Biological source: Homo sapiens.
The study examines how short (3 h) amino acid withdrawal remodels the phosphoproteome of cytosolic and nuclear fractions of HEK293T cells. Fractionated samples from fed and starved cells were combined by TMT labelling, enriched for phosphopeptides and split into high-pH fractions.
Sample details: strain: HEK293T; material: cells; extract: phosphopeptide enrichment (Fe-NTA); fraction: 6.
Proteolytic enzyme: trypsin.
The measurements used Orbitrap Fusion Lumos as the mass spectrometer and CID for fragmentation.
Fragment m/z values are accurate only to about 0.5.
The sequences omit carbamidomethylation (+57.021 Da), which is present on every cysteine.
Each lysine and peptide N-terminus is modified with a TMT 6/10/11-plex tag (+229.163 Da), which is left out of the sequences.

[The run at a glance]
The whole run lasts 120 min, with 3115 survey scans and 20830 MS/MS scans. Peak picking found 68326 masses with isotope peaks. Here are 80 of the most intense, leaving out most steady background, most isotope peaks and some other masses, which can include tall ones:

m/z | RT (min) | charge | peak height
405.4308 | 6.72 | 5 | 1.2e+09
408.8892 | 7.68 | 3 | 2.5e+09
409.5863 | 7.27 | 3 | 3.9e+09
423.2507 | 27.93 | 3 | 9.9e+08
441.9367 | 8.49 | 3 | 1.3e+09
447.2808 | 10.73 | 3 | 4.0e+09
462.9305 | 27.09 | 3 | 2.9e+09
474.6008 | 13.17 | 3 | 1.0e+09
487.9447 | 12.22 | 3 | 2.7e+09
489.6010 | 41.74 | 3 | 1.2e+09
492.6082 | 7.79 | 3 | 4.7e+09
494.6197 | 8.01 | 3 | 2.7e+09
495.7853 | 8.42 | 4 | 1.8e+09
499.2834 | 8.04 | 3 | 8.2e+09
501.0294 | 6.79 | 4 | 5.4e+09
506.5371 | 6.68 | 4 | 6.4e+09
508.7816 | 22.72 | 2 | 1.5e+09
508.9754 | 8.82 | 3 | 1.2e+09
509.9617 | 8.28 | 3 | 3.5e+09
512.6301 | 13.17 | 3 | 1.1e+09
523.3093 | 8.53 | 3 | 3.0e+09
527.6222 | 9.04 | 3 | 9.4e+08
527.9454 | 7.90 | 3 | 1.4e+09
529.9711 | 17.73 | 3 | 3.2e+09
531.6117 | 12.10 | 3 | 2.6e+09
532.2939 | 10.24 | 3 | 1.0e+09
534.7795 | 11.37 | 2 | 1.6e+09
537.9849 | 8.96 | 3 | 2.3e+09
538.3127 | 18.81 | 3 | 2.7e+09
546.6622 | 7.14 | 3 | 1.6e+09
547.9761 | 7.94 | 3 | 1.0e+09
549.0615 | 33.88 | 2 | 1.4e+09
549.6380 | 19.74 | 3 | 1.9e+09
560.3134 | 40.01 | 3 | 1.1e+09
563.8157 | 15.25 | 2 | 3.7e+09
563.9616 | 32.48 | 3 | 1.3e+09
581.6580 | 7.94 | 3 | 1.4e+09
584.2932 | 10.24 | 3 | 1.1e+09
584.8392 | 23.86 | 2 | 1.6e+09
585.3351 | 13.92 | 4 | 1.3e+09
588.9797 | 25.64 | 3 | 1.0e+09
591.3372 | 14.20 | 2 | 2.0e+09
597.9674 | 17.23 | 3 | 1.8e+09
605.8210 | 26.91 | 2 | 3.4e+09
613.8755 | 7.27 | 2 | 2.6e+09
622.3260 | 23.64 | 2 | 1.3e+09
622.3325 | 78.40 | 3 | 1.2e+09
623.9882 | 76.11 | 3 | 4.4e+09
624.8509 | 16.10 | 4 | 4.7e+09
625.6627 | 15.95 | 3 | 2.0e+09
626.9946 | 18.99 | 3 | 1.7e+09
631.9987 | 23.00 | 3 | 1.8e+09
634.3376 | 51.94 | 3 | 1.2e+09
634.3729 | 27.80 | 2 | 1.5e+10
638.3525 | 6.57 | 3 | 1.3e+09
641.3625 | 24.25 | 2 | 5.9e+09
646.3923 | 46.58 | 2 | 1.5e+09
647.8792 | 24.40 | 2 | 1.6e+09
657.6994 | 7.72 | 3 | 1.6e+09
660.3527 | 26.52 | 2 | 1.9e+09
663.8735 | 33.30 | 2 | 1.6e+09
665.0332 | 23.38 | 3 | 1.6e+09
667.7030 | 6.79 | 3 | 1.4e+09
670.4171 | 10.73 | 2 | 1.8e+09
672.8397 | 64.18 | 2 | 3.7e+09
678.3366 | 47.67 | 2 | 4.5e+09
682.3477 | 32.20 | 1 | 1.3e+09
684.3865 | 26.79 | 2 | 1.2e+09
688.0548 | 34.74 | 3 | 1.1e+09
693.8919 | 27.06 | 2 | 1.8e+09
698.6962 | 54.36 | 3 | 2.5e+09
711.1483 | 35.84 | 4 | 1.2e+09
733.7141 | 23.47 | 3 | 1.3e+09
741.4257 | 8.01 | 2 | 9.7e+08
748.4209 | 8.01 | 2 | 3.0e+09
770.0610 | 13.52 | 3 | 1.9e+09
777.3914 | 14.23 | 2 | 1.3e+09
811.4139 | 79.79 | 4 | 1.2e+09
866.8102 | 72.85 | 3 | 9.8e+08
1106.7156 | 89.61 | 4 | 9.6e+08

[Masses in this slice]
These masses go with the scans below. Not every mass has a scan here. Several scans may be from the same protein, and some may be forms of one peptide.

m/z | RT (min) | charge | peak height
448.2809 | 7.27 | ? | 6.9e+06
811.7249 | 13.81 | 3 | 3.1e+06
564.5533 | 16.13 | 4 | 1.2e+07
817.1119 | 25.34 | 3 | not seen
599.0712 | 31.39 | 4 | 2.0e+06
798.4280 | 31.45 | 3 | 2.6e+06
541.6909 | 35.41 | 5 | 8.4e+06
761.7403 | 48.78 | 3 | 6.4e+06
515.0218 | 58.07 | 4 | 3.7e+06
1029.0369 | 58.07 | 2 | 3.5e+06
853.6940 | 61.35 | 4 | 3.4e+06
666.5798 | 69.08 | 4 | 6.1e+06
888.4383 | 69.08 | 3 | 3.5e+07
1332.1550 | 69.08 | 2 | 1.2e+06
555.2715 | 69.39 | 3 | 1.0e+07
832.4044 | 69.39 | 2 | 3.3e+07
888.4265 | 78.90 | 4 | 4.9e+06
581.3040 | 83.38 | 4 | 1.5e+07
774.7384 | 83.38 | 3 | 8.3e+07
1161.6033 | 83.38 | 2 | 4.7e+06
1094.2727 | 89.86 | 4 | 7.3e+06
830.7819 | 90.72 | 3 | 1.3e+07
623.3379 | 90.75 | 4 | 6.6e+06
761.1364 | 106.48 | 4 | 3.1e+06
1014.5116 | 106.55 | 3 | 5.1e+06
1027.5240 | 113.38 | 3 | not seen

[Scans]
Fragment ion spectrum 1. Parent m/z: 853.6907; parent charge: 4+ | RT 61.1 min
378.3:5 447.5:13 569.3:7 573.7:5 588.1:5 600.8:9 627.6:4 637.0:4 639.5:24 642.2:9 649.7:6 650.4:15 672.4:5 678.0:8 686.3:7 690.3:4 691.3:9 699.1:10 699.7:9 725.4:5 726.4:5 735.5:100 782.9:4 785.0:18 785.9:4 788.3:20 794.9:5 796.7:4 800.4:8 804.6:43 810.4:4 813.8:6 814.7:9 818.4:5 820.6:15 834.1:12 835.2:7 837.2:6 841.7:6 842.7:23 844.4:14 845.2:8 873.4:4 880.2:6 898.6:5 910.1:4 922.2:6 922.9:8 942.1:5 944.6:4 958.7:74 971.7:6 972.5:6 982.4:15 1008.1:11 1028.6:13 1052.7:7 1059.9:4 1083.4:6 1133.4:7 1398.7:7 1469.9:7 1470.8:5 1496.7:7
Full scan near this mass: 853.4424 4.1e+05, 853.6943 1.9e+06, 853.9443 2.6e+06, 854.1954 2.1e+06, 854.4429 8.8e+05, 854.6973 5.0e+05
Candidates, best first:
#1 ENDMS[+79.9663]PSNNVVPIHVPPTTENKPK | 90%
#2 ENDMSPS[+79.9663]NNVVPIHVPPTTENKPK | 10%
Peak assignments (best match):
378.3 5 none
447.5 13 none
569.3 7 none
573.7 5 none
588.1 5 none
600.8 9 b(9)-H3PO4++
627.6 4 none
637.0 4 none
639.5 24 y(13)+++
642.2 9 none
649.7 6 none
650.4 15 none
672.4 5 none
678.0 8 none
686.3 7 none
690.3 4 none
691.3 9 a(4)
699.1 10 none
699.7 9 none
725.4 5 none
726.4 5 none
735.5 100 y(9)++
782.9 4 none
785.0 18 y(10)++
785.9 4 none
788.3 20 b(5)-H3PO4 or b(12)-H2O++
794.9 5 none
796.7 4 none
800.4 8 none
804.6 43 y(18)-H2O+++ or b(13)-H3PO4++
810.4 4 none
813.8 6 none
814.7 9 none
818.4 5 none
820.6 15 none
834.1 12 none
835.2 7 none
837.2 6 none
841.7 6 none
842.7 23 none
844.4 14 none
845.2 8 none
873.4 4 b(14)-H3PO4++
880.2 6 none
898.6 5 none
910.1 4 y(12)++
922.2 6 none
922.9 8 none
942.1 5 none
944.6 4 y(4)
958.7 74 y(13)++
971.7 6 none
972.5 6 none
982.4 15 none
1008.1 11 y(14)++
1028.6 13 none
1052.7 7 none
1059.9 4 none
1083.4 6 none
1133.4 7 none
1398.7 7 b(11)-H3PO4
1469.9 7 none
1470.8 5 none
1496.7 7 b(11)

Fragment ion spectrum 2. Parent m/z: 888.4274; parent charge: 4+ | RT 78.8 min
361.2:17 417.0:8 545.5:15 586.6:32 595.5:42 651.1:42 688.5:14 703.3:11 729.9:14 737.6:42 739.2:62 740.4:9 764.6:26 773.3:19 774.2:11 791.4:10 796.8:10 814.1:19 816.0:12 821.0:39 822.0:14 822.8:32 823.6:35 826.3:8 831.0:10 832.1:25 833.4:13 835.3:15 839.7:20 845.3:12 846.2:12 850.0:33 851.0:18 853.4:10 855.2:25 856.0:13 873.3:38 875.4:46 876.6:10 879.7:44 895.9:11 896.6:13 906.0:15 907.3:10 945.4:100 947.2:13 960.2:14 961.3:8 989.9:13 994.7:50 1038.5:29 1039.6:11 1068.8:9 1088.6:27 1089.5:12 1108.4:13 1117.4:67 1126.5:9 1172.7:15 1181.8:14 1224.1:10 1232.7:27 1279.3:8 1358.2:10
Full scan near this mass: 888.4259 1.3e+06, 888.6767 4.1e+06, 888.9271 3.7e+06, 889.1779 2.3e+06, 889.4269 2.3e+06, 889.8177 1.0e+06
Candidates, best first:
#1 MPSGTEQQTEGT[+79.9663]SVTFSPLKS[+79.9663]PPQLER | 25%
#2 MPSGTEQQTEGTS[+79.9663]VTFSPLKS[+79.9663]PPQLER | 25%
#3 MPSGTEQQT[+79.9663]EGTSVTFSPLKS[+79.9663]PPQLER | 15%
#4 MPSGTEQQTEGTSVTFS[+79.9663]PLKS[+79.9663]PPQLER | 10%
Peak assignments (best match):
361.2 17 none
417.0 8 y(3)
545.5 15 none
586.6 32 none
595.5 42 none
651.1 42 none
688.5 14 none
703.3 11 b(5)
729.9 14 none
737.6 42 none
739.2 62 y(6)
740.4 9 none
764.6 26 none
773.3 19 b(13)-H3PO4++
774.2 11 none
791.4 10 none
796.8 10 none
814.1 19 none
816.0 12 none
821.0 39 none
822.0 14 none
822.8 32 b(14)-H3PO4++ or b(13)++
823.6 35 none
826.3 8 none
831.0 10 none
832.1 25 b(6)
833.4 13 none
835.3 15 none
839.7 20 none
845.3 12 none
846.2 12 none
850.0 33 none
851.0 18 none
853.4 10 none
855.2 25 none
856.0 13 none
873.3 38 b(15)-H3PO4++
875.4 46 none
876.6 10 none
879.7 44 none
895.9 11 none
896.6 13 none
906.0 15 y(7)
907.3 10 none
945.4 100 none
947.2 13 none
960.2 14 b(7)
961.3 8 b(7) iso1
989.9 13 none
994.7 50 none
1038.5 29 none
1039.6 11 none
1068.8 9 none
1088.6 27 none
1089.5 12 none
1108.4 13 none
1117.4 67 y(17)++
1126.5 9 none
1172.7 15 none
1181.8 14 y(18)++
1224.1 10 none
1232.7 27 none
1279.3 8 none
1358.2 10 none

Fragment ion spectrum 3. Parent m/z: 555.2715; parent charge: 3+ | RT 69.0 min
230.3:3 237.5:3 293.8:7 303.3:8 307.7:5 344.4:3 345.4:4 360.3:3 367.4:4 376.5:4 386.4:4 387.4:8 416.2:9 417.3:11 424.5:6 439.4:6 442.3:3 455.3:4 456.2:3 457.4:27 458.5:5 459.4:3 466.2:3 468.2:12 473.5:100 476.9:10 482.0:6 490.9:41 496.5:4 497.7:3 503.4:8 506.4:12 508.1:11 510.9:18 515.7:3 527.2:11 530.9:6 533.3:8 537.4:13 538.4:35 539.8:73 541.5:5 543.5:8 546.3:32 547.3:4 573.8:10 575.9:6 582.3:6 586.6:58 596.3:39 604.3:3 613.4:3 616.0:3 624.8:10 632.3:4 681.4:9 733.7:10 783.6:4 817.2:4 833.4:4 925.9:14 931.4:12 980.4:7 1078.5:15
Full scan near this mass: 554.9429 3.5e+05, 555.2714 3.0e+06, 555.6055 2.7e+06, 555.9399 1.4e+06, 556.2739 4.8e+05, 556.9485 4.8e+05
Candidates, best first:
#1 SFS[+79.9663]ADNFIGIQR | 55%
#2 S[+79.9663]FSADNFIGIQR | 40%
Peak assignments (best match):
230.3 3 none
237.5 3 none
293.8 7 none
303.3 8 y(2)
307.7 5 none
344.4 3 none
345.4 4 none
360.3 3 none
367.4 4 y(6)++
376.5 4 none
386.4 4 none
387.4 8 none
416.2 9 y(3)
417.3 11 b(6)-H3PO4++
424.5 6 y(7)++
439.4 6 none
442.3 3 none
455.3 4 none
456.2 3 none
457.4 27 b(6)-H2O++
458.5 5 none
459.4 3 none
466.2 3 none
468.2 12 none
473.5 100 y(4)
476.9 10 none
482.0 6 y(8)++
490.9 41 b(7)-H3PO4++
496.5 4 none
497.7 3 none
503.4 8 none
506.4 12 none
508.1 11 none
510.9 18 none
515.7 3 none
527.2 11 none
530.9 6 none
533.3 8 b(3)-H3PO4
537.4 13 none
538.4 35 none
539.8 73 b(7)++
541.5 5 none
543.5 8 none
546.3 32 none
547.3 4 none
573.8 10 none
575.9 6 b(9)-H3PO4++
582.3 6 none
586.6 58 y(5)
596.3 39 b(8)++
604.3 3 b(4)-H3PO4
613.4 3 b(3)-H2O
616.0 3 none
624.8 10 b(9)++
632.3 4 none
681.4 9 b(10)++
733.7 10 y(6)
783.6 4 none
817.2 4 none
833.4 4 none
925.9 14 none
931.4 12 b(6)
980.4 7 none
1078.5 15 b(7)

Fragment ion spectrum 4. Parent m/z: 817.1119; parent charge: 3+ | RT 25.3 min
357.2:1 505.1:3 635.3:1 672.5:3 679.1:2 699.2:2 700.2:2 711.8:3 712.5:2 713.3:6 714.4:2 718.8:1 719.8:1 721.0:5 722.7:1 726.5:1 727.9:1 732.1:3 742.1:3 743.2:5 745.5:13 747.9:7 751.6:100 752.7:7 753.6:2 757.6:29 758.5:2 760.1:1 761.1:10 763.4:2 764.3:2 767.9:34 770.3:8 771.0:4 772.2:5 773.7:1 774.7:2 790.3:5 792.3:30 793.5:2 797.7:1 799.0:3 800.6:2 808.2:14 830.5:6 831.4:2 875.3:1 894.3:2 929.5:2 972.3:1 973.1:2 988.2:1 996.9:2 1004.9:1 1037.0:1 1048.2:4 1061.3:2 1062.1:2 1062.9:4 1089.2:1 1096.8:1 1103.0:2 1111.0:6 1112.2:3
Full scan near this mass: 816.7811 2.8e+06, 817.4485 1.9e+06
Candidates, best first: none found

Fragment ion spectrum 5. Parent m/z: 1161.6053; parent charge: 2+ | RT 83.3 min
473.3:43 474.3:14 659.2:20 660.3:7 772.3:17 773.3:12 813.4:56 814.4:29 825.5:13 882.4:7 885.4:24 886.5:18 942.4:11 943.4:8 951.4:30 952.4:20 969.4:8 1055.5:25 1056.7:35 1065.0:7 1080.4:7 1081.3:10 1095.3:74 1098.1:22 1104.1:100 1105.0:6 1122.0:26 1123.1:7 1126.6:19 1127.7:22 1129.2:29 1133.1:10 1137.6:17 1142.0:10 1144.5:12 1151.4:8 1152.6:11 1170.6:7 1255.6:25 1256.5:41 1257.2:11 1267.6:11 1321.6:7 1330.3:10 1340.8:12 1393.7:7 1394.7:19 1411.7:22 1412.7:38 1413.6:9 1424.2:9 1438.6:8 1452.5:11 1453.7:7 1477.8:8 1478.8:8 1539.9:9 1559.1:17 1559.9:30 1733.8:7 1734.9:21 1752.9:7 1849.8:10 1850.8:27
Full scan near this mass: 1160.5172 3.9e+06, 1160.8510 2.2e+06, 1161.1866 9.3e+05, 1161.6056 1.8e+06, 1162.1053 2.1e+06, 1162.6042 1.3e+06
Candidates, best first:
#1 SVNEILGLAESS[+79.9663]PNEPK | 85%
#2 SVNEILGLAES[+79.9663]SPNEPK | 10%
Peak assignments (best match):
473.3 43 y(2)
474.3 14 y(2) iso1
659.2 20 b(4)
660.3 7 b(4) iso1
772.3 17 b(5)
773.3 12 none
813.4 56 y(5)
814.4 29 y(5) iso1
825.5 13 none
882.4 7 y(6)-H3PO4
885.4 24 b(6)
886.5 18 none
942.4 11 b(7)
943.4 8 b(7) iso1
951.4 30 none
952.4 20 none
969.4 8 y(7)-H3PO4
1055.5 25 b(8)
1056.7 35 none
1065.0 7 none
1080.4 7 none
1081.3 10 none
1095.3 74 none
1098.1 22 none
1104.1 100 none
1105.0 6 none
1122.0 26 none
1123.1 7 none
1126.6 19 b(9)
1127.7 22 none
1129.2 29 none
1133.1 10 none
1137.6 17 none
1142.0 10 none
1144.5 12 none
1151.4 8 none
1152.6 11 prec-H2O++
1170.6 7 none
1255.6 25 b(10)
1256.5 41 none
1257.2 11 none
1267.6 11 y(9)
1321.6 7 none
1330.3 10 none
1340.8 12 none
1393.7 7 none
1394.7 19 none
1411.7 22 b(12)-H3PO4
1412.7 38 none
1413.6 9 none
1424.2 9 none
1438.6 8 none
1452.5 11 none
1453.7 7 none
1477.8 8 none
1478.8 8 none
1539.9 9 none
1559.1 17 none
1559.9 30 none
1733.8 7 none
1734.9 21 none
1752.9 7 none
1849.8 10 b(15)
1850.8 27 none

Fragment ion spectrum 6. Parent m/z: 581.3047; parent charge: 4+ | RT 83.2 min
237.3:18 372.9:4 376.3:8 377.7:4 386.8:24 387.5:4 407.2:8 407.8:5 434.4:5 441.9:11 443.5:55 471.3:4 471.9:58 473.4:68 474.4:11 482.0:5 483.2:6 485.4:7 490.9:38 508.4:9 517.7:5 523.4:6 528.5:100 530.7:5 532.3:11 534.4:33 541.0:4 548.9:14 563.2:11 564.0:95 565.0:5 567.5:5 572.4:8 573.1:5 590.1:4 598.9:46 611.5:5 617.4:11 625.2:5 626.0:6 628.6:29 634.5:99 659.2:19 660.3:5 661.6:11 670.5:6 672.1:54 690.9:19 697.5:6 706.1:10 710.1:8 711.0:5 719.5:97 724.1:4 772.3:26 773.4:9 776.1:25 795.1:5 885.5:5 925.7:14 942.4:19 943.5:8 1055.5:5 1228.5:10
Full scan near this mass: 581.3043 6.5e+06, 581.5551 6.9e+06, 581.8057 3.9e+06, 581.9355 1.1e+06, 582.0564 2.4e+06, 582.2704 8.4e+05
Same neutral mass as scan 5, at another charge and at about the same time. Recurring here: that scan's b(4), b(5), b(6), b(7), b(8) and y(2).
Candidates, best first:
#1 SVNEILGLAESS[+79.9663]PNEPK | 95%
Peak assignments:
237.3 18 y(2)++
372.9 4 none
376.3 8 y(1)
377.7 4 none
386.8 24 b(5)++
387.5 4 none
407.2 8 y(5)++
407.8 5 none
434.4 5 none
441.9 11 y(6)-H3PO4++
443.5 55 none
471.3 4 none
471.9 58 b(7)++
473.4 68 y(2)
474.4 11 y(2) iso1
482.0 5 none
483.2 6 none
485.4 7 y(7)-H3PO4++
490.9 38 y(6)++
508.4 9 none
517.7 5 none
523.4 6 none
528.5 100 b(8)++
530.7 5 none
532.3 11 none
534.4 33 y(7)++
541.0 4 none
548.9 14 none
563.2 11 none
564.0 95 b(9)++
565.0 5 none
567.5 5 none
572.4 8 none
573.1 5 none
590.1 4 none
598.9 46 y(8)++
611.5 5 none
617.4 11 none
625.2 5 none
626.0 6 none
628.6 29 b(10)++
634.5 99 y(9)++
659.2 19 b(4)
660.3 5 b(4) iso1
661.6 11 none
670.5 6 y(11)-H3PO4++
672.1 54 b(11)++
690.9 19 y(10)++
697.5 6 none
706.1 10 b(12)-H3PO4++
710.1 8 none
711.0 5 none
719.5 97 y(11)++
724.1 4 none
772.3 26 b(5)
773.4 9 b(5) iso1
776.1 25 y(12)++
795.1 5 none
885.5 5 b(6)
925.7 14 b(15)++
942.4 19 b(7)
943.5 8 b(7) iso1
1055.5 5 b(8)
1228.5 10 none

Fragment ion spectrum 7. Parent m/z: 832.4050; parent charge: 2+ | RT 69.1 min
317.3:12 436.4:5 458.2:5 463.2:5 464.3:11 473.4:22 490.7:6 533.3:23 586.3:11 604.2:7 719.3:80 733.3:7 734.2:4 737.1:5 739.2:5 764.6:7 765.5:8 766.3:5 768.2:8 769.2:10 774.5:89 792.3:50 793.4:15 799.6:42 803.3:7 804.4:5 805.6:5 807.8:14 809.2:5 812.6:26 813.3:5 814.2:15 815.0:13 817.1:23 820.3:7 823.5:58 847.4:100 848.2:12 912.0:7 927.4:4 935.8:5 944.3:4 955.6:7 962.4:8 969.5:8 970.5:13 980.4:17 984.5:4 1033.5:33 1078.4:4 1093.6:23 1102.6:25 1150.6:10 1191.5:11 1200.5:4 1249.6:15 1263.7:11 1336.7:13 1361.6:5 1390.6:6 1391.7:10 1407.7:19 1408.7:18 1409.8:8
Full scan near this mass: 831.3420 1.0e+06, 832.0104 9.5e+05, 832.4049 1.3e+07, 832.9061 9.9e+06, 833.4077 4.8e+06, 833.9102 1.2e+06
Candidates, best first:
#1 SFS[+79.9663]ADNFIGIQR | 99%
Peak assignments:
317.3 12 b(1)
436.4 5 a(2)
458.2 5 none
463.2 5 none
464.3 11 b(2)
473.4 22 y(4)
490.7 6 none
533.3 23 b(3)-H3PO4
586.3 11 y(5)
604.2 7 b(4)-H3PO4
719.3 80 b(5)-H3PO4
733.3 7 y(6)
734.2 4 y(6) iso1
737.1 5 none
739.2 5 none
764.6 7 none
765.5 8 none
766.3 5 none
768.2 8 none
769.2 10 none
774.5 89 none
792.3 50 none
793.4 15 none
799.6 42 none
803.3 7 none
804.4 5 none
805.6 5 none
807.8 14 none
809.2 5 none
812.6 26 none
813.3 5 none
814.2 15 none
815.0 13 none
817.1 23 b(5)
820.3 7 none
823.5 58 prec-H2O++
847.4 100 y(7)
848.2 12 y(7) iso1
912.0 7 none
927.4 4 none
935.8 5 none
944.3 4 none
955.6 7 none
962.4 8 y(8)
969.5 8 none
970.5 13 none
980.4 17 b(7)-H3PO4
984.5 4 none
1033.5 33 y(9)
1078.4 4 b(7)
1093.6 23 b(8)-H3PO4
1102.6 25 y(10)-H3PO4
1150.6 10 b(9)-H3PO4
1191.5 11 b(8)
1200.5 4 y(10)
1249.6 15 y(11)-H3PO4
1263.7 11 b(10)-H3PO4
1336.7 13 none
1361.6 5 b(10)
1390.6 6 none
1391.7 10 b(11)-H3PO4
1407.7 19 none
1408.7 18 none
1409.8 8 none

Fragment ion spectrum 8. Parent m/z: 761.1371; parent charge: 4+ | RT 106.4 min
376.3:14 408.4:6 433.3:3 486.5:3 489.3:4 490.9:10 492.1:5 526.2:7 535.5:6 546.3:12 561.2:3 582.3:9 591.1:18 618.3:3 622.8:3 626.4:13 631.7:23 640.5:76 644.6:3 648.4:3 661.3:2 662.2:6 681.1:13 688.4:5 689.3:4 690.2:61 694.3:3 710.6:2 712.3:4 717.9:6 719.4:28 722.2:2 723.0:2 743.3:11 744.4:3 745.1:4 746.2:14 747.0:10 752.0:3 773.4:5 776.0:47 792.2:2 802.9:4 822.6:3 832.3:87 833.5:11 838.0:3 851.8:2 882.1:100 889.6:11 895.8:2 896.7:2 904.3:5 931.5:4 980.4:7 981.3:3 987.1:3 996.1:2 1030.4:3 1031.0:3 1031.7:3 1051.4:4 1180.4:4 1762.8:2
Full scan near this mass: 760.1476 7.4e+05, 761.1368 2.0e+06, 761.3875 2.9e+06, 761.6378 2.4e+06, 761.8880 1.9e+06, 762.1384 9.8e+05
Candidates, best first:
#1 MDYAGNVAEAEGLLVPLSS[+79.9663]PGDGLK | 95%
Peak assignments:
376.3 14 y(1)
408.4 6 y(6)++
433.3 3 none
486.5 3 y(8)-H3PO4++
489.3 4 y(2)
490.9 10 b(7)++
492.1 5 none
526.2 7 none
535.5 6 none
546.3 12 y(3)
561.2 3 none
582.3 9 none
591.1 18 b(9)++ or y(10)-H3PO4++
618.3 3 none
622.8 3 none
626.4 13 b(10)++
631.7 23 none
640.5 76 y(10)++
644.6 3 none
648.4 3 none
661.3 2 y(4)
662.2 6 none
681.1 13 none
688.4 5 none
689.3 4 none
690.2 61 y(11)++
694.3 3 none
710.6 2 none
712.3 4 none
717.9 6 none
719.4 28 b(12)++
722.2 2 none
723.0 2 none
743.3 11 none
744.4 3 none
745.1 4 none
746.2 14 y(12)++
747.0 10 none
752.0 3 none
773.4 5 none
776.0 47 b(13)++
792.2 2 none
802.9 4 y(13)++
822.6 3 none
832.3 87 b(14)++
833.5 11 none
838.0 3 none
851.8 2 none
882.1 100 b(15)++
889.6 11 none
895.8 2 none
896.7 2 none
904.3 5 none
931.5 4 y(16)++
980.4 7 b(7)
981.3 3 b(7) iso1
987.1 3 none
996.1 2 y(17)++
1030.4 3 none
1031.0 3 none
1031.7 3 y(18)++
1051.4 4 none
1180.4 4 b(9)
1762.8 2 b(15)

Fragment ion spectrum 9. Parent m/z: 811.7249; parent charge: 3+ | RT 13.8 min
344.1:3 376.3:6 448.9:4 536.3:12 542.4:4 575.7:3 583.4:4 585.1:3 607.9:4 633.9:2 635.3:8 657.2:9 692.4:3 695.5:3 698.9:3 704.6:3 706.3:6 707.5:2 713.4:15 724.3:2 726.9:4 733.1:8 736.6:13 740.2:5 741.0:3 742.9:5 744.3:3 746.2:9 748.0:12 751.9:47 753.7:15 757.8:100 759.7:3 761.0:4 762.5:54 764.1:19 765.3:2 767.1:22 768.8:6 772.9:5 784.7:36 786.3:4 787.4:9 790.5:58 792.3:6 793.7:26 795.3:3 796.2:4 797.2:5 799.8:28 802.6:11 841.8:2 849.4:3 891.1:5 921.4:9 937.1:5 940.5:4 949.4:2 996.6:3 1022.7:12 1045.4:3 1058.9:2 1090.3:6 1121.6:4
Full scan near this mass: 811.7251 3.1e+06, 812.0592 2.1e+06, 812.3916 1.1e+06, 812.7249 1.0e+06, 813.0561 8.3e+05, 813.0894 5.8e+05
Candidates, best first:
#1 NPRES[+79.9663]TGNM[+15.9949]VTGQTVCK | 50%
#2 NPREST[+79.9663]GNM[+15.9949]VTGQTVCK | 50%
Peak assignments (best match):
344.1 3 b(1)
376.3 6 y(1)
448.9 4 b(6)-H3PO4++
536.3 12 y(2)
542.4 4 none
575.7 3 none
583.4 4 b(8)++
585.1 3 none
607.9 4 b(9)-H3PO4++
633.9 2 none
635.3 8 none
657.2 9 b(10)-H3PO4++ or b(9)++
692.4 3 none
695.5 3 none
698.9 3 none
704.6 3 none
706.3 6 b(10)++
707.5 2 none
713.4 15 none
724.3 2 none
726.9 4 none
733.1 8 none
736.6 13 y(4) or b(12)-H3PO4++
740.2 5 none
741.0 3 none
742.9 5 none
744.3 3 none
746.2 9 none
748.0 12 b(11)-H2O++
751.9 47 none
753.7 15 none
757.8 100 none
759.7 3 none
761.0 4 none
762.5 54 none
764.1 19 none
765.3 2 none
767.1 22 none
768.8 6 none
772.9 5 none
784.7 36 none
786.3 4 none
787.4 9 none
790.5 58 none
792.3 6 none
793.7 26 none
795.3 3 none
796.2 4 none
797.2 5 none
799.8 28 none
802.6 11 none
841.8 2 none
849.4 3 b(13)++
891.1 5 none
921.4 9 y(6)
937.1 5 none
940.5 4 none
949.4 2 b(15)++
996.6 3 y(16)-H3PO4++
1022.7 12 y(7)
1045.4 3 none
1058.9 2 none
1090.3 6 none
1121.6 4 y(8)

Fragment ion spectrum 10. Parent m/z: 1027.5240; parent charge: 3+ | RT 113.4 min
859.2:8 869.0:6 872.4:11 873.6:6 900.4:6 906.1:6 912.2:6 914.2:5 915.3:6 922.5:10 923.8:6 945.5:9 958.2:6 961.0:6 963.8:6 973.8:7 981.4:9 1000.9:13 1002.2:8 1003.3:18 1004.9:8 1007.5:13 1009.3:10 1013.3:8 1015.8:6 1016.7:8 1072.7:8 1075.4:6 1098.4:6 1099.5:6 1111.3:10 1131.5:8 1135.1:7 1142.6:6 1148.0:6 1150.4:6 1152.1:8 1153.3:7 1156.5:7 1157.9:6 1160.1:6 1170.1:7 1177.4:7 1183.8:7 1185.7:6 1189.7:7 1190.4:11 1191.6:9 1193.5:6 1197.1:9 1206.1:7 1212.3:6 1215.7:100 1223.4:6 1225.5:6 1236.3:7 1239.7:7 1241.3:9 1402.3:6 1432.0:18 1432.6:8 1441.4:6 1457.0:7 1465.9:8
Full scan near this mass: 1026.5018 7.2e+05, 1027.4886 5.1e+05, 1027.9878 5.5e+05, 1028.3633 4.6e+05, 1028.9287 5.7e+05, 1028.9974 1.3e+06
Candidates, best first: no confident match

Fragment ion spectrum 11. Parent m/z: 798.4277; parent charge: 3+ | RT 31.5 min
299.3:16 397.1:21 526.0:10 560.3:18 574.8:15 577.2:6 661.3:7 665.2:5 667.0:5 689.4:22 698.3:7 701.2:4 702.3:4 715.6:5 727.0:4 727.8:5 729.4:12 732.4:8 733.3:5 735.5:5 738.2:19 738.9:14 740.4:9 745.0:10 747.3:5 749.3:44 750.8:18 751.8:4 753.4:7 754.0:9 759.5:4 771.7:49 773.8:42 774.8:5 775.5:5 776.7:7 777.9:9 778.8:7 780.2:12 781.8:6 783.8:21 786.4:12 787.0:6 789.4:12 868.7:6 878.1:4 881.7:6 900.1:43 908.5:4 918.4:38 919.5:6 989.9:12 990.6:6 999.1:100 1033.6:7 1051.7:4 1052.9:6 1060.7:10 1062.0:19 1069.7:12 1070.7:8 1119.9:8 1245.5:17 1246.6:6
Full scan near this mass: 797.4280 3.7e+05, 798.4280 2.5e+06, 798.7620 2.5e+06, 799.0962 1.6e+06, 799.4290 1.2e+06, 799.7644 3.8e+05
Candidates, best first:
#1 S[+79.9663]PTPVKPTEPCTPSK | 95%
Peak assignments:
299.3 16 none
397.1 21 b(1)
526.0 10 b(6)-H3PO4++
560.3 18 y(3)
574.8 15 y(8)++ or b(6)++
577.2 6 b(3)-H2O
661.3 7 y(4)
665.2 5 none
667.0 5 none
689.4 22 b(9)-H3PO4++
698.3 7 none
701.2 4 none
702.3 4 none
715.6 5 none
727.0 4 none
727.8 5 none
729.4 12 b(9)-H2O++
732.4 8 none
733.3 5 none
735.5 5 none
738.2 19 none
738.9 14 b(9)++
740.4 9 none
745.0 10 none
747.3 5 none
749.3 44 none
750.8 18 none
751.8 4 none
753.4 7 none
754.0 9 none
759.5 4 none
771.7 49 none
773.8 42 none
774.8 5 none
775.5 5 none
776.7 7 none
777.9 9 b(10)-H2O++
778.8 7 none
780.2 12 none
781.8 6 none
783.8 21 none
786.4 12 none
787.0 6 b(10)++
789.4 12 none
868.7 6 none
878.1 4 none
881.7 6 none
900.1 43 y(12)++
908.5 4 b(12)-H2O++
918.4 38 y(6)
919.5 6 y(6) iso1
989.9 12 none
990.6 6 none
999.1 100 y(14)++
1033.6 7 none
1051.7 4 none
1052.9 6 none
1060.7 10 none
1062.0 19 none
1069.7 12 none
1070.7 8 none
1119.9 8 none
1245.5 17 y(9) or b(7)
1246.6 6 none

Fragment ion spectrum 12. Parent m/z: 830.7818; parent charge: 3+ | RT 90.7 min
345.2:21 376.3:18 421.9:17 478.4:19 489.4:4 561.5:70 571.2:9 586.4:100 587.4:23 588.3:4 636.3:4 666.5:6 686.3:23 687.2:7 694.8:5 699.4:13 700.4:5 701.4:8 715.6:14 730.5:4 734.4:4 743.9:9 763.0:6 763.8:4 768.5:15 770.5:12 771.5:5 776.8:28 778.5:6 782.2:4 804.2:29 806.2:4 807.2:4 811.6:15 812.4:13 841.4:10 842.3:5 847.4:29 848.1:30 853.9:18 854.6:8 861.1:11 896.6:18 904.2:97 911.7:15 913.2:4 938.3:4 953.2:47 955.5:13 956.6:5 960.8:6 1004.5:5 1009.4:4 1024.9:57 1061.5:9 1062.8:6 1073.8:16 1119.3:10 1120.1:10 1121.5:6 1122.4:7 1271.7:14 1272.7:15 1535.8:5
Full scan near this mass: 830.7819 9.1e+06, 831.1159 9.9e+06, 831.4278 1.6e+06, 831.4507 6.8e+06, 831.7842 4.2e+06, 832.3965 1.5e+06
Candidates, best first:
#1 DPEDRIPS[+79.9663]PLGYAAIPIK | 99%
Peak assignments:
345.2 21 b(1)
376.3 18 y(1)
421.9 17 b(5)++
478.4 19 b(6)++
489.4 4 y(2)
561.5 70 b(8)-H3PO4++
571.2 9 b(3)
586.4 100 y(3)
587.4 23 y(3) iso1
588.3 4 none
636.3 4 y(10)++
666.5 6 b(10)-H3PO4++
686.3 23 b(4)
687.2 7 b(4) iso1
694.8 5 b(11)-H3PO4++
699.4 13 y(4)
700.4 5 y(4) iso1
701.4 8 none
715.6 14 b(10)++
730.5 4 none
734.4 4 none
743.9 9 b(11)++
763.0 6 none
763.8 4 none
768.5 15 y(12)++
770.5 12 y(5)
771.5 5 y(5) iso1
776.8 28 b(12)-H3PO4++
778.5 6 none
782.2 4 none
804.2 29 none
806.2 4 none
807.2 4 none
811.6 15 none
812.4 13 none
841.4 10 none
842.3 5 none
847.4 29 b(14)-H3PO4++
848.1 30 none
853.9 18 y(14)-H3PO4++
854.6 8 none
861.1 11 b(13)++
896.6 18 b(14)++
904.2 97 b(15)-H3PO4++
911.7 15 y(15)-H3PO4++
913.2 4 none
938.3 4 none
953.2 47 b(15)++
955.5 13 b(6)
956.6 5 b(6) iso1
960.8 6 none
1004.5 5 y(7)
1009.4 4 none
1024.9 57 y(16)++
1061.5 9 y(8)
1062.8 6 none
1073.8 16 y(17)++
1119.3 10 none
1120.1 10 none
1121.5 6 b(8)-H3PO4
1122.4 7 none
1271.7 14 y(10)
1272.7 15 none
1535.8 5 y(12)

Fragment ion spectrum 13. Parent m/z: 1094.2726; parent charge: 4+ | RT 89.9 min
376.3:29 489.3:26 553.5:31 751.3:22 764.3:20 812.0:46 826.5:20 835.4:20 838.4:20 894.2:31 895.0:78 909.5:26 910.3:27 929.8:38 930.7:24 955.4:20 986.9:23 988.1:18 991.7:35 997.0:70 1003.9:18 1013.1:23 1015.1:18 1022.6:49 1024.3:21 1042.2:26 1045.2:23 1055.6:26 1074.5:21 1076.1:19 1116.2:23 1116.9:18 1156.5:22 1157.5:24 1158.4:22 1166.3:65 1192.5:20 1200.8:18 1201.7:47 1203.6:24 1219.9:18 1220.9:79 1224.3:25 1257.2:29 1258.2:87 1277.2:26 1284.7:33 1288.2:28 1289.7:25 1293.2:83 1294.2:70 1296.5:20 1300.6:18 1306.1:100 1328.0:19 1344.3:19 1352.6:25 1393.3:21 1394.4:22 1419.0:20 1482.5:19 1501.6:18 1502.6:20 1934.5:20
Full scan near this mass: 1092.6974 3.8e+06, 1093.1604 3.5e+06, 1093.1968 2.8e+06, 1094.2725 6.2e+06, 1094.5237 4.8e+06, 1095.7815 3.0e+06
Candidates, best first:
#1 SLS[+79.9663]LQASDFDGASSSGNPEAVALAPDAYSTGSSSASSTLK isolated at M+2 | 55%
#2 S[+79.9663]LSLQASDFDGASSSGNPEAVALAPDAYSTGSSSASSTLK isolated at M+2 | 15%
#3 SLSLQAS[+79.9663]DFDGASSSGNPEAVALAPDAYSTGSSSASSTLK isolated at M+2 | 10%
Peak assignments (best match):
376.3 29 y(1)
489.3 26 y(2)
553.5 31 none
751.3 22 b(12)++
764.3 20 y(5)
812.0 46 none
826.5 20 none
835.4 20 y(6)
838.4 20 b(5)
894.2 31 none
895.0 78 none
909.5 26 b(6)
910.3 27 none
929.8 38 y(17)++
930.7 24 none
955.4 20 none
986.9 23 none
988.1 18 none
991.7 35 none
997.0 70 none
1003.9 18 none
1013.1 23 none
1015.1 18 none
1022.6 49 none
1024.3 21 none
1042.2 26 none
1045.2 23 none
1055.6 26 none
1074.5 21 none
1076.1 19 none
1116.2 23 b(20)++
1116.9 18 b(21)-H3PO4++
1156.5 22 b(21)-H2O++
1157.5 24 none
1158.4 22 none
1166.3 65 none
1192.5 20 none
1200.8 18 none
1201.7 47 none
1203.6 24 none
1219.9 18 none
1220.9 79 none
1224.3 25 none
1257.2 29 none
1258.2 87 none
1277.2 26 y(24)++
1284.7 33 none
1288.2 28 none
1289.7 25 none
1293.2 83 b(24)++
1294.2 70 none
1296.5 20 none
1300.6 18 none
1306.1 100 y(25)++
1328.0 19 none
1344.3 19 none
1352.6 25 none
1393.3 21 none
1394.4 22 none
1419.0 20 none
1482.5 19 none
1501.6 18 b(12)
1502.6 20 b(12) iso1
1934.5 20 none

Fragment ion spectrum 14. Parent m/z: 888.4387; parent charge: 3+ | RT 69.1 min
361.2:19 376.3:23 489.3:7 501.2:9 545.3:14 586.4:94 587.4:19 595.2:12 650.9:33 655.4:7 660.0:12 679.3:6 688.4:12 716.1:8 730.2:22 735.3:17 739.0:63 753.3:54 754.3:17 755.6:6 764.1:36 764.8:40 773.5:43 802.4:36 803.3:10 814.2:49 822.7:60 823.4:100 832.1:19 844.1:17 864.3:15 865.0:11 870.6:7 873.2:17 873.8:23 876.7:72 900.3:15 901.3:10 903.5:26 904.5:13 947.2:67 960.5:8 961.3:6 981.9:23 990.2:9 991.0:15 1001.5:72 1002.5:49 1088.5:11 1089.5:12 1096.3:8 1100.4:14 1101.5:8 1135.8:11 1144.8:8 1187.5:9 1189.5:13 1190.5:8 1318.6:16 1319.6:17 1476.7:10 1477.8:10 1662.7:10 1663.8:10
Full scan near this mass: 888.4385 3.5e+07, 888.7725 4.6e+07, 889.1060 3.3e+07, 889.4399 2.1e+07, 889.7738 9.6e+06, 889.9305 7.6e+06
Candidates, best first:
#1 MPSGTEQQTEGTSVTFS[+79.9663]PLK | 99%
Peak assignments:
361.2 19 b(1)
376.3 23 y(1)
489.3 7 y(2)
501.2 9 y(6)++
545.3 14 b(3)
586.4 94 y(3)
587.4 19 y(3) iso1
595.2 12 none
650.9 33 b(10)-H2O++
655.4 7 y(4)-H3PO4
660.0 12 b(10)++
679.3 6 b(11)-H2O++
688.4 12 b(11)++
716.1 8 none
730.2 22 none
735.3 17 y(4)-H2O
739.0 63 b(12)++
753.3 54 y(4)
754.3 17 y(4) iso1
755.6 6 none
764.1 36 none
764.8 40 none
773.5 43 b(13)-H2O++
802.4 36 y(5)-H3PO4
803.3 10 y(5)-H3PO4 iso1
814.2 49 none
822.7 60 none
823.4 100 none
832.1 19 b(14)++
844.1 17 none
864.3 15 none
865.0 11 none
870.6 7 none
873.2 17 none
873.8 23 none
876.7 72 none
900.3 15 y(5)
901.3 10 y(5) iso1
903.5 26 y(6)-H3PO4
904.5 13 y(6)-H3PO4 iso1
947.2 67 b(16)-H2O++
960.5 8 b(7)
961.3 6 none
981.9 23 none
990.2 9 none
991.0 15 none
1001.5 72 y(6)
1002.5 49 y(6) iso1
1088.5 11 b(8)
1089.5 12 none
1096.3 8 none
1100.4 14 y(7)
1101.5 8 y(7) iso1
1135.8 11 b(19)-H2O++
1144.8 8 b(19)++
1187.5 9 y(8)
1189.5 13 b(9)
1190.5 8 b(9) iso1
1318.6 16 b(10)
1319.6 17 b(10) iso1
1476.7 10 b(12)
1477.8 10 none
1662.7 10 b(14)
1663.8 10 b(14) iso1

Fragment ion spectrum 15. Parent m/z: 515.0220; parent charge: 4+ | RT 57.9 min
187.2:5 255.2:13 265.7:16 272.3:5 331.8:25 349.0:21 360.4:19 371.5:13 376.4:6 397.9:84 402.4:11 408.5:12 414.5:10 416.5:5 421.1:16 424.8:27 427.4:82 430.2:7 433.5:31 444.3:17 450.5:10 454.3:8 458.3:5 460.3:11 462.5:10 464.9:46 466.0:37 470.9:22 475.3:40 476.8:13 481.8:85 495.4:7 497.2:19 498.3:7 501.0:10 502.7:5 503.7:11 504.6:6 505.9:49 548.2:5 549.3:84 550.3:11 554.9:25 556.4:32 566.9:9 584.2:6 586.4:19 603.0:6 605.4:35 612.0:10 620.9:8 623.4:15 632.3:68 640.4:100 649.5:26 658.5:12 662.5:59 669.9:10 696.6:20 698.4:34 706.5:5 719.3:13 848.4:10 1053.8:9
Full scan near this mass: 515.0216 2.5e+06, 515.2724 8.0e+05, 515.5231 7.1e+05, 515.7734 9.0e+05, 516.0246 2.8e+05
Candidates, best first:
#1 GYVLGETSNLPS[+79.9663]PGK | 99%
Peak assignments:
187.2 5 none
255.2 13 none
265.7 16 y(3)++
272.3 5 none
331.8 25 none
349.0 21 none
360.4 19 none
371.5 13 none
376.4 6 y(1)
397.9 84 y(5)++
402.4 11 none
408.5 12 none
414.5 10 none
416.5 5 y(2)-NH3
421.1 16 none
424.8 27 none
427.4 82 none
430.2 7 none
433.5 31 y(2)
444.3 17 none
450.5 10 b(2)
454.3 8 y(6)++
458.3 5 none
460.3 11 none
462.5 10 y(7)-H3PO4++
464.9 46 none
466.0 37 none
470.9 22 none
475.3 40 b(7)++
476.8 13 none
481.8 85 none
495.4 7 none
497.2 19 none
498.3 7 none
501.0 10 none
502.7 5 none
503.7 11 none
504.6 6 none
505.9 49 y(8)-H3PO4++
548.2 5 none
549.3 84 b(3)
550.3 11 b(3) iso1
554.9 25 y(8)++
556.4 32 y(9)-H3PO4++
566.9 9 b(9)-H2O++
584.2 6 none
586.4 19 none
603.0 6 none
605.4 35 y(9)++
612.0 10 none
620.9 8 y(10)-H3PO4++
623.4 15 b(10)-H2O++
632.3 68 b(10)++
640.4 100 none
649.5 26 y(11)-H3PO4++
658.5 12 none
662.5 59 b(4)
669.9 10 y(10)++
696.6 20 none
698.4 34 y(11)++
706.5 5 none
719.3 13 b(5)
848.4 10 b(6)
1053.8 9 none

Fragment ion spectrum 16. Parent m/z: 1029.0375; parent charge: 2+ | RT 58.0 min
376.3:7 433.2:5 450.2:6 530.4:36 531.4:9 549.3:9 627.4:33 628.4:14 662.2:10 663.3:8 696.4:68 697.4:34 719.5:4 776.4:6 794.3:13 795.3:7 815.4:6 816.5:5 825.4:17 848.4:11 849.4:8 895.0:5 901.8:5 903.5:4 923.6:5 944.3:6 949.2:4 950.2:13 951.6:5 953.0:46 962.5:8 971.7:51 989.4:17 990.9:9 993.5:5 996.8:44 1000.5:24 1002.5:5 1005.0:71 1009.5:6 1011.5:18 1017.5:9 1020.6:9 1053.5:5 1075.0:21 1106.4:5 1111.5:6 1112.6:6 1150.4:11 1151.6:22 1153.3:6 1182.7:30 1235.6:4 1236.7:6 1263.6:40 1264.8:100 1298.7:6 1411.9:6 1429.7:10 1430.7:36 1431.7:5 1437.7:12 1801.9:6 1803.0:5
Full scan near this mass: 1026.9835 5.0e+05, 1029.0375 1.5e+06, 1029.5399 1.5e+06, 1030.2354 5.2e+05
Same neutral mass as scan 15, at another charge and at about the same time. Recurring here: scan 15's b(2), b(3), b(4), b(5), b(6), y(1) and y(2).
Candidates, best first:
#1 GYVLGETSNLPS[+79.9663]PGK | 99%
Peak assignments:
376.3 7 y(1)
433.2 5 y(2)
450.2 6 b(2)
530.4 36 y(3)
531.4 9 none
549.3 9 b(3)
627.4 33 none
628.4 14 none
662.2 10 b(4)
663.3 8 none
696.4 68 y(5)-H3PO4
697.4 34 none
719.5 4 b(5)
776.4 6 y(5)-H2O
794.3 13 y(5)
795.3 7 y(5) iso1
815.4 6 none
816.5 5 none
825.4 17 none
848.4 11 b(6)
849.4 8 none
895.0 5 none
901.8 5 none
903.5 4 none
923.6 5 y(7)-H3PO4
944.3 6 none
949.2 4 none
950.2 13 none
951.6 5 none
953.0 46 none
962.5 8 none
971.7 51 none
989.4 17 none
990.9 9 none
993.5 5 none
996.8 44 none
1000.5 24 none
1002.5 5 none
1005.0 71 none
1009.5 6 none
1011.5 18 none
1017.5 9 none
1020.6 9 none
1053.5 5 none
1075.0 21 none
1106.4 5 none
1111.5 6 y(9)-H3PO4
1112.6 6 none
1150.4 11 b(9)
1151.6 22 none
1153.3 6 none
1182.7 30 none
1235.6 4 a(10)
1236.7 6 none
1263.6 40 b(10)
1264.8 100 none
1298.7 6 none
1411.9 6 none
1429.7 10 b(12)-H3PO4
1430.7 36 none
1431.7 5 none
1437.7 12 none
1801.9 6 none
1803.0 5 none

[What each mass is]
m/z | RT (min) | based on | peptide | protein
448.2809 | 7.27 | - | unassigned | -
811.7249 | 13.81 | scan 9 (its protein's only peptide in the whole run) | NPRES[+79.9663]TGNM[+15.9949]VTGQTVCK (site uncertain) | NCAPD2 (rests on one peptide)
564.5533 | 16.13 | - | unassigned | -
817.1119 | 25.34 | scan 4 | unassigned | -
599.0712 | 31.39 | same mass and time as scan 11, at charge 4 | S[+79.9663]PTPVKPTEPCTPSK | BCORL1
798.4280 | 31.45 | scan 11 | S[+79.9663]PTPVKPTEPCTPSK | BCORL1
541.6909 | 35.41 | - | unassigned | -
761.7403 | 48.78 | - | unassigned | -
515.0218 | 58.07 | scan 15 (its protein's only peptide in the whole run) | GYVLGETSNLPS[+79.9663]PGK | SPRTN (rests on one peptide)
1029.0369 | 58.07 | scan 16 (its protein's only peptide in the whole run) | GYVLGETSNLPS[+79.9663]PGK | SPRTN (rests on one peptide)
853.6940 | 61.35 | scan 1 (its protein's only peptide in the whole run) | ENDMS[+79.9663]PSNNVVPIHVPPTTENKPK (site uncertain) | RAB11A (rests on one peptide)
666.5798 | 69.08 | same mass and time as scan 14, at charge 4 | MPSGTEQQTEGTSVTFS[+79.9663]PLK | BCORL1
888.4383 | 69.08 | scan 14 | MPSGTEQQTEGTSVTFS[+79.9663]PLK | BCORL1
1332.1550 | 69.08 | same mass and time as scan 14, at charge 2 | MPSGTEQQTEGTSVTFS[+79.9663]PLK | BCORL1
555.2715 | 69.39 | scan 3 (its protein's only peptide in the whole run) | SFS[+79.9663]ADNFIGIQR (site uncertain) | CCNYL1 (rests on one peptide)
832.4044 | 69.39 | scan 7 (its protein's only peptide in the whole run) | SFS[+79.9663]ADNFIGIQR | CCNYL1 (rests on one peptide)
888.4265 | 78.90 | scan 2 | MPSGTEQQTEGT[+79.9663]SVTFSPLKS[+79.9663]PPQLER (only a guess) | BCORL1, if the peptide is right
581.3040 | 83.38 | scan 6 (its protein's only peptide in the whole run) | SVNEILGLAESS[+79.9663]PNEPK | CAAP1 (rests on one peptide)
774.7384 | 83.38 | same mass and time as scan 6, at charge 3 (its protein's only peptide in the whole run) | SVNEILGLAESS[+79.9663]PNEPK | CAAP1 (rests on one peptide)
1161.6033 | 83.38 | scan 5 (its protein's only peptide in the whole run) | SVNEILGLAESS[+79.9663]PNEPK (site uncertain) | CAAP1 (rests on one peptide)
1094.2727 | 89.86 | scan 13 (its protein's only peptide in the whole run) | SLS[+79.9663]LQASDFDGASSSGNPEAVALAPDAYSTGSSSASSTLK isolated at M+2 (site uncertain) | TACC2 (rests on one peptide)
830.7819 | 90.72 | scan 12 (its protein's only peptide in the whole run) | DPEDRIPS[+79.9663]PLGYAAIPIK | RRP7A (rests on one peptide)
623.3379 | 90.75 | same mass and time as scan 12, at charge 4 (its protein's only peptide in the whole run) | DPEDRIPS[+79.9663]PLGYAAIPIK | RRP7A (rests on one peptide)
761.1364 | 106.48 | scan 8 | MDYAGNVAEAEGLLVPLSS[+79.9663]PGDGLK | BCORL1
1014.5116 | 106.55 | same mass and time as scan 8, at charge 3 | MDYAGNVAEAEGLLVPLSS[+79.9663]PGDGLK | BCORL1
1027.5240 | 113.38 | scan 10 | unassigned | -

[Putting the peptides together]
- Scans 8, 11 and 14: 3 peptides of BCL-6 corepressor-like protein 1 (BCORL1, Q5H9F3). These scans cover residues 99-123, 583-602 and 1450-1464 of its 1785 residues. Scan 2 may belong here too.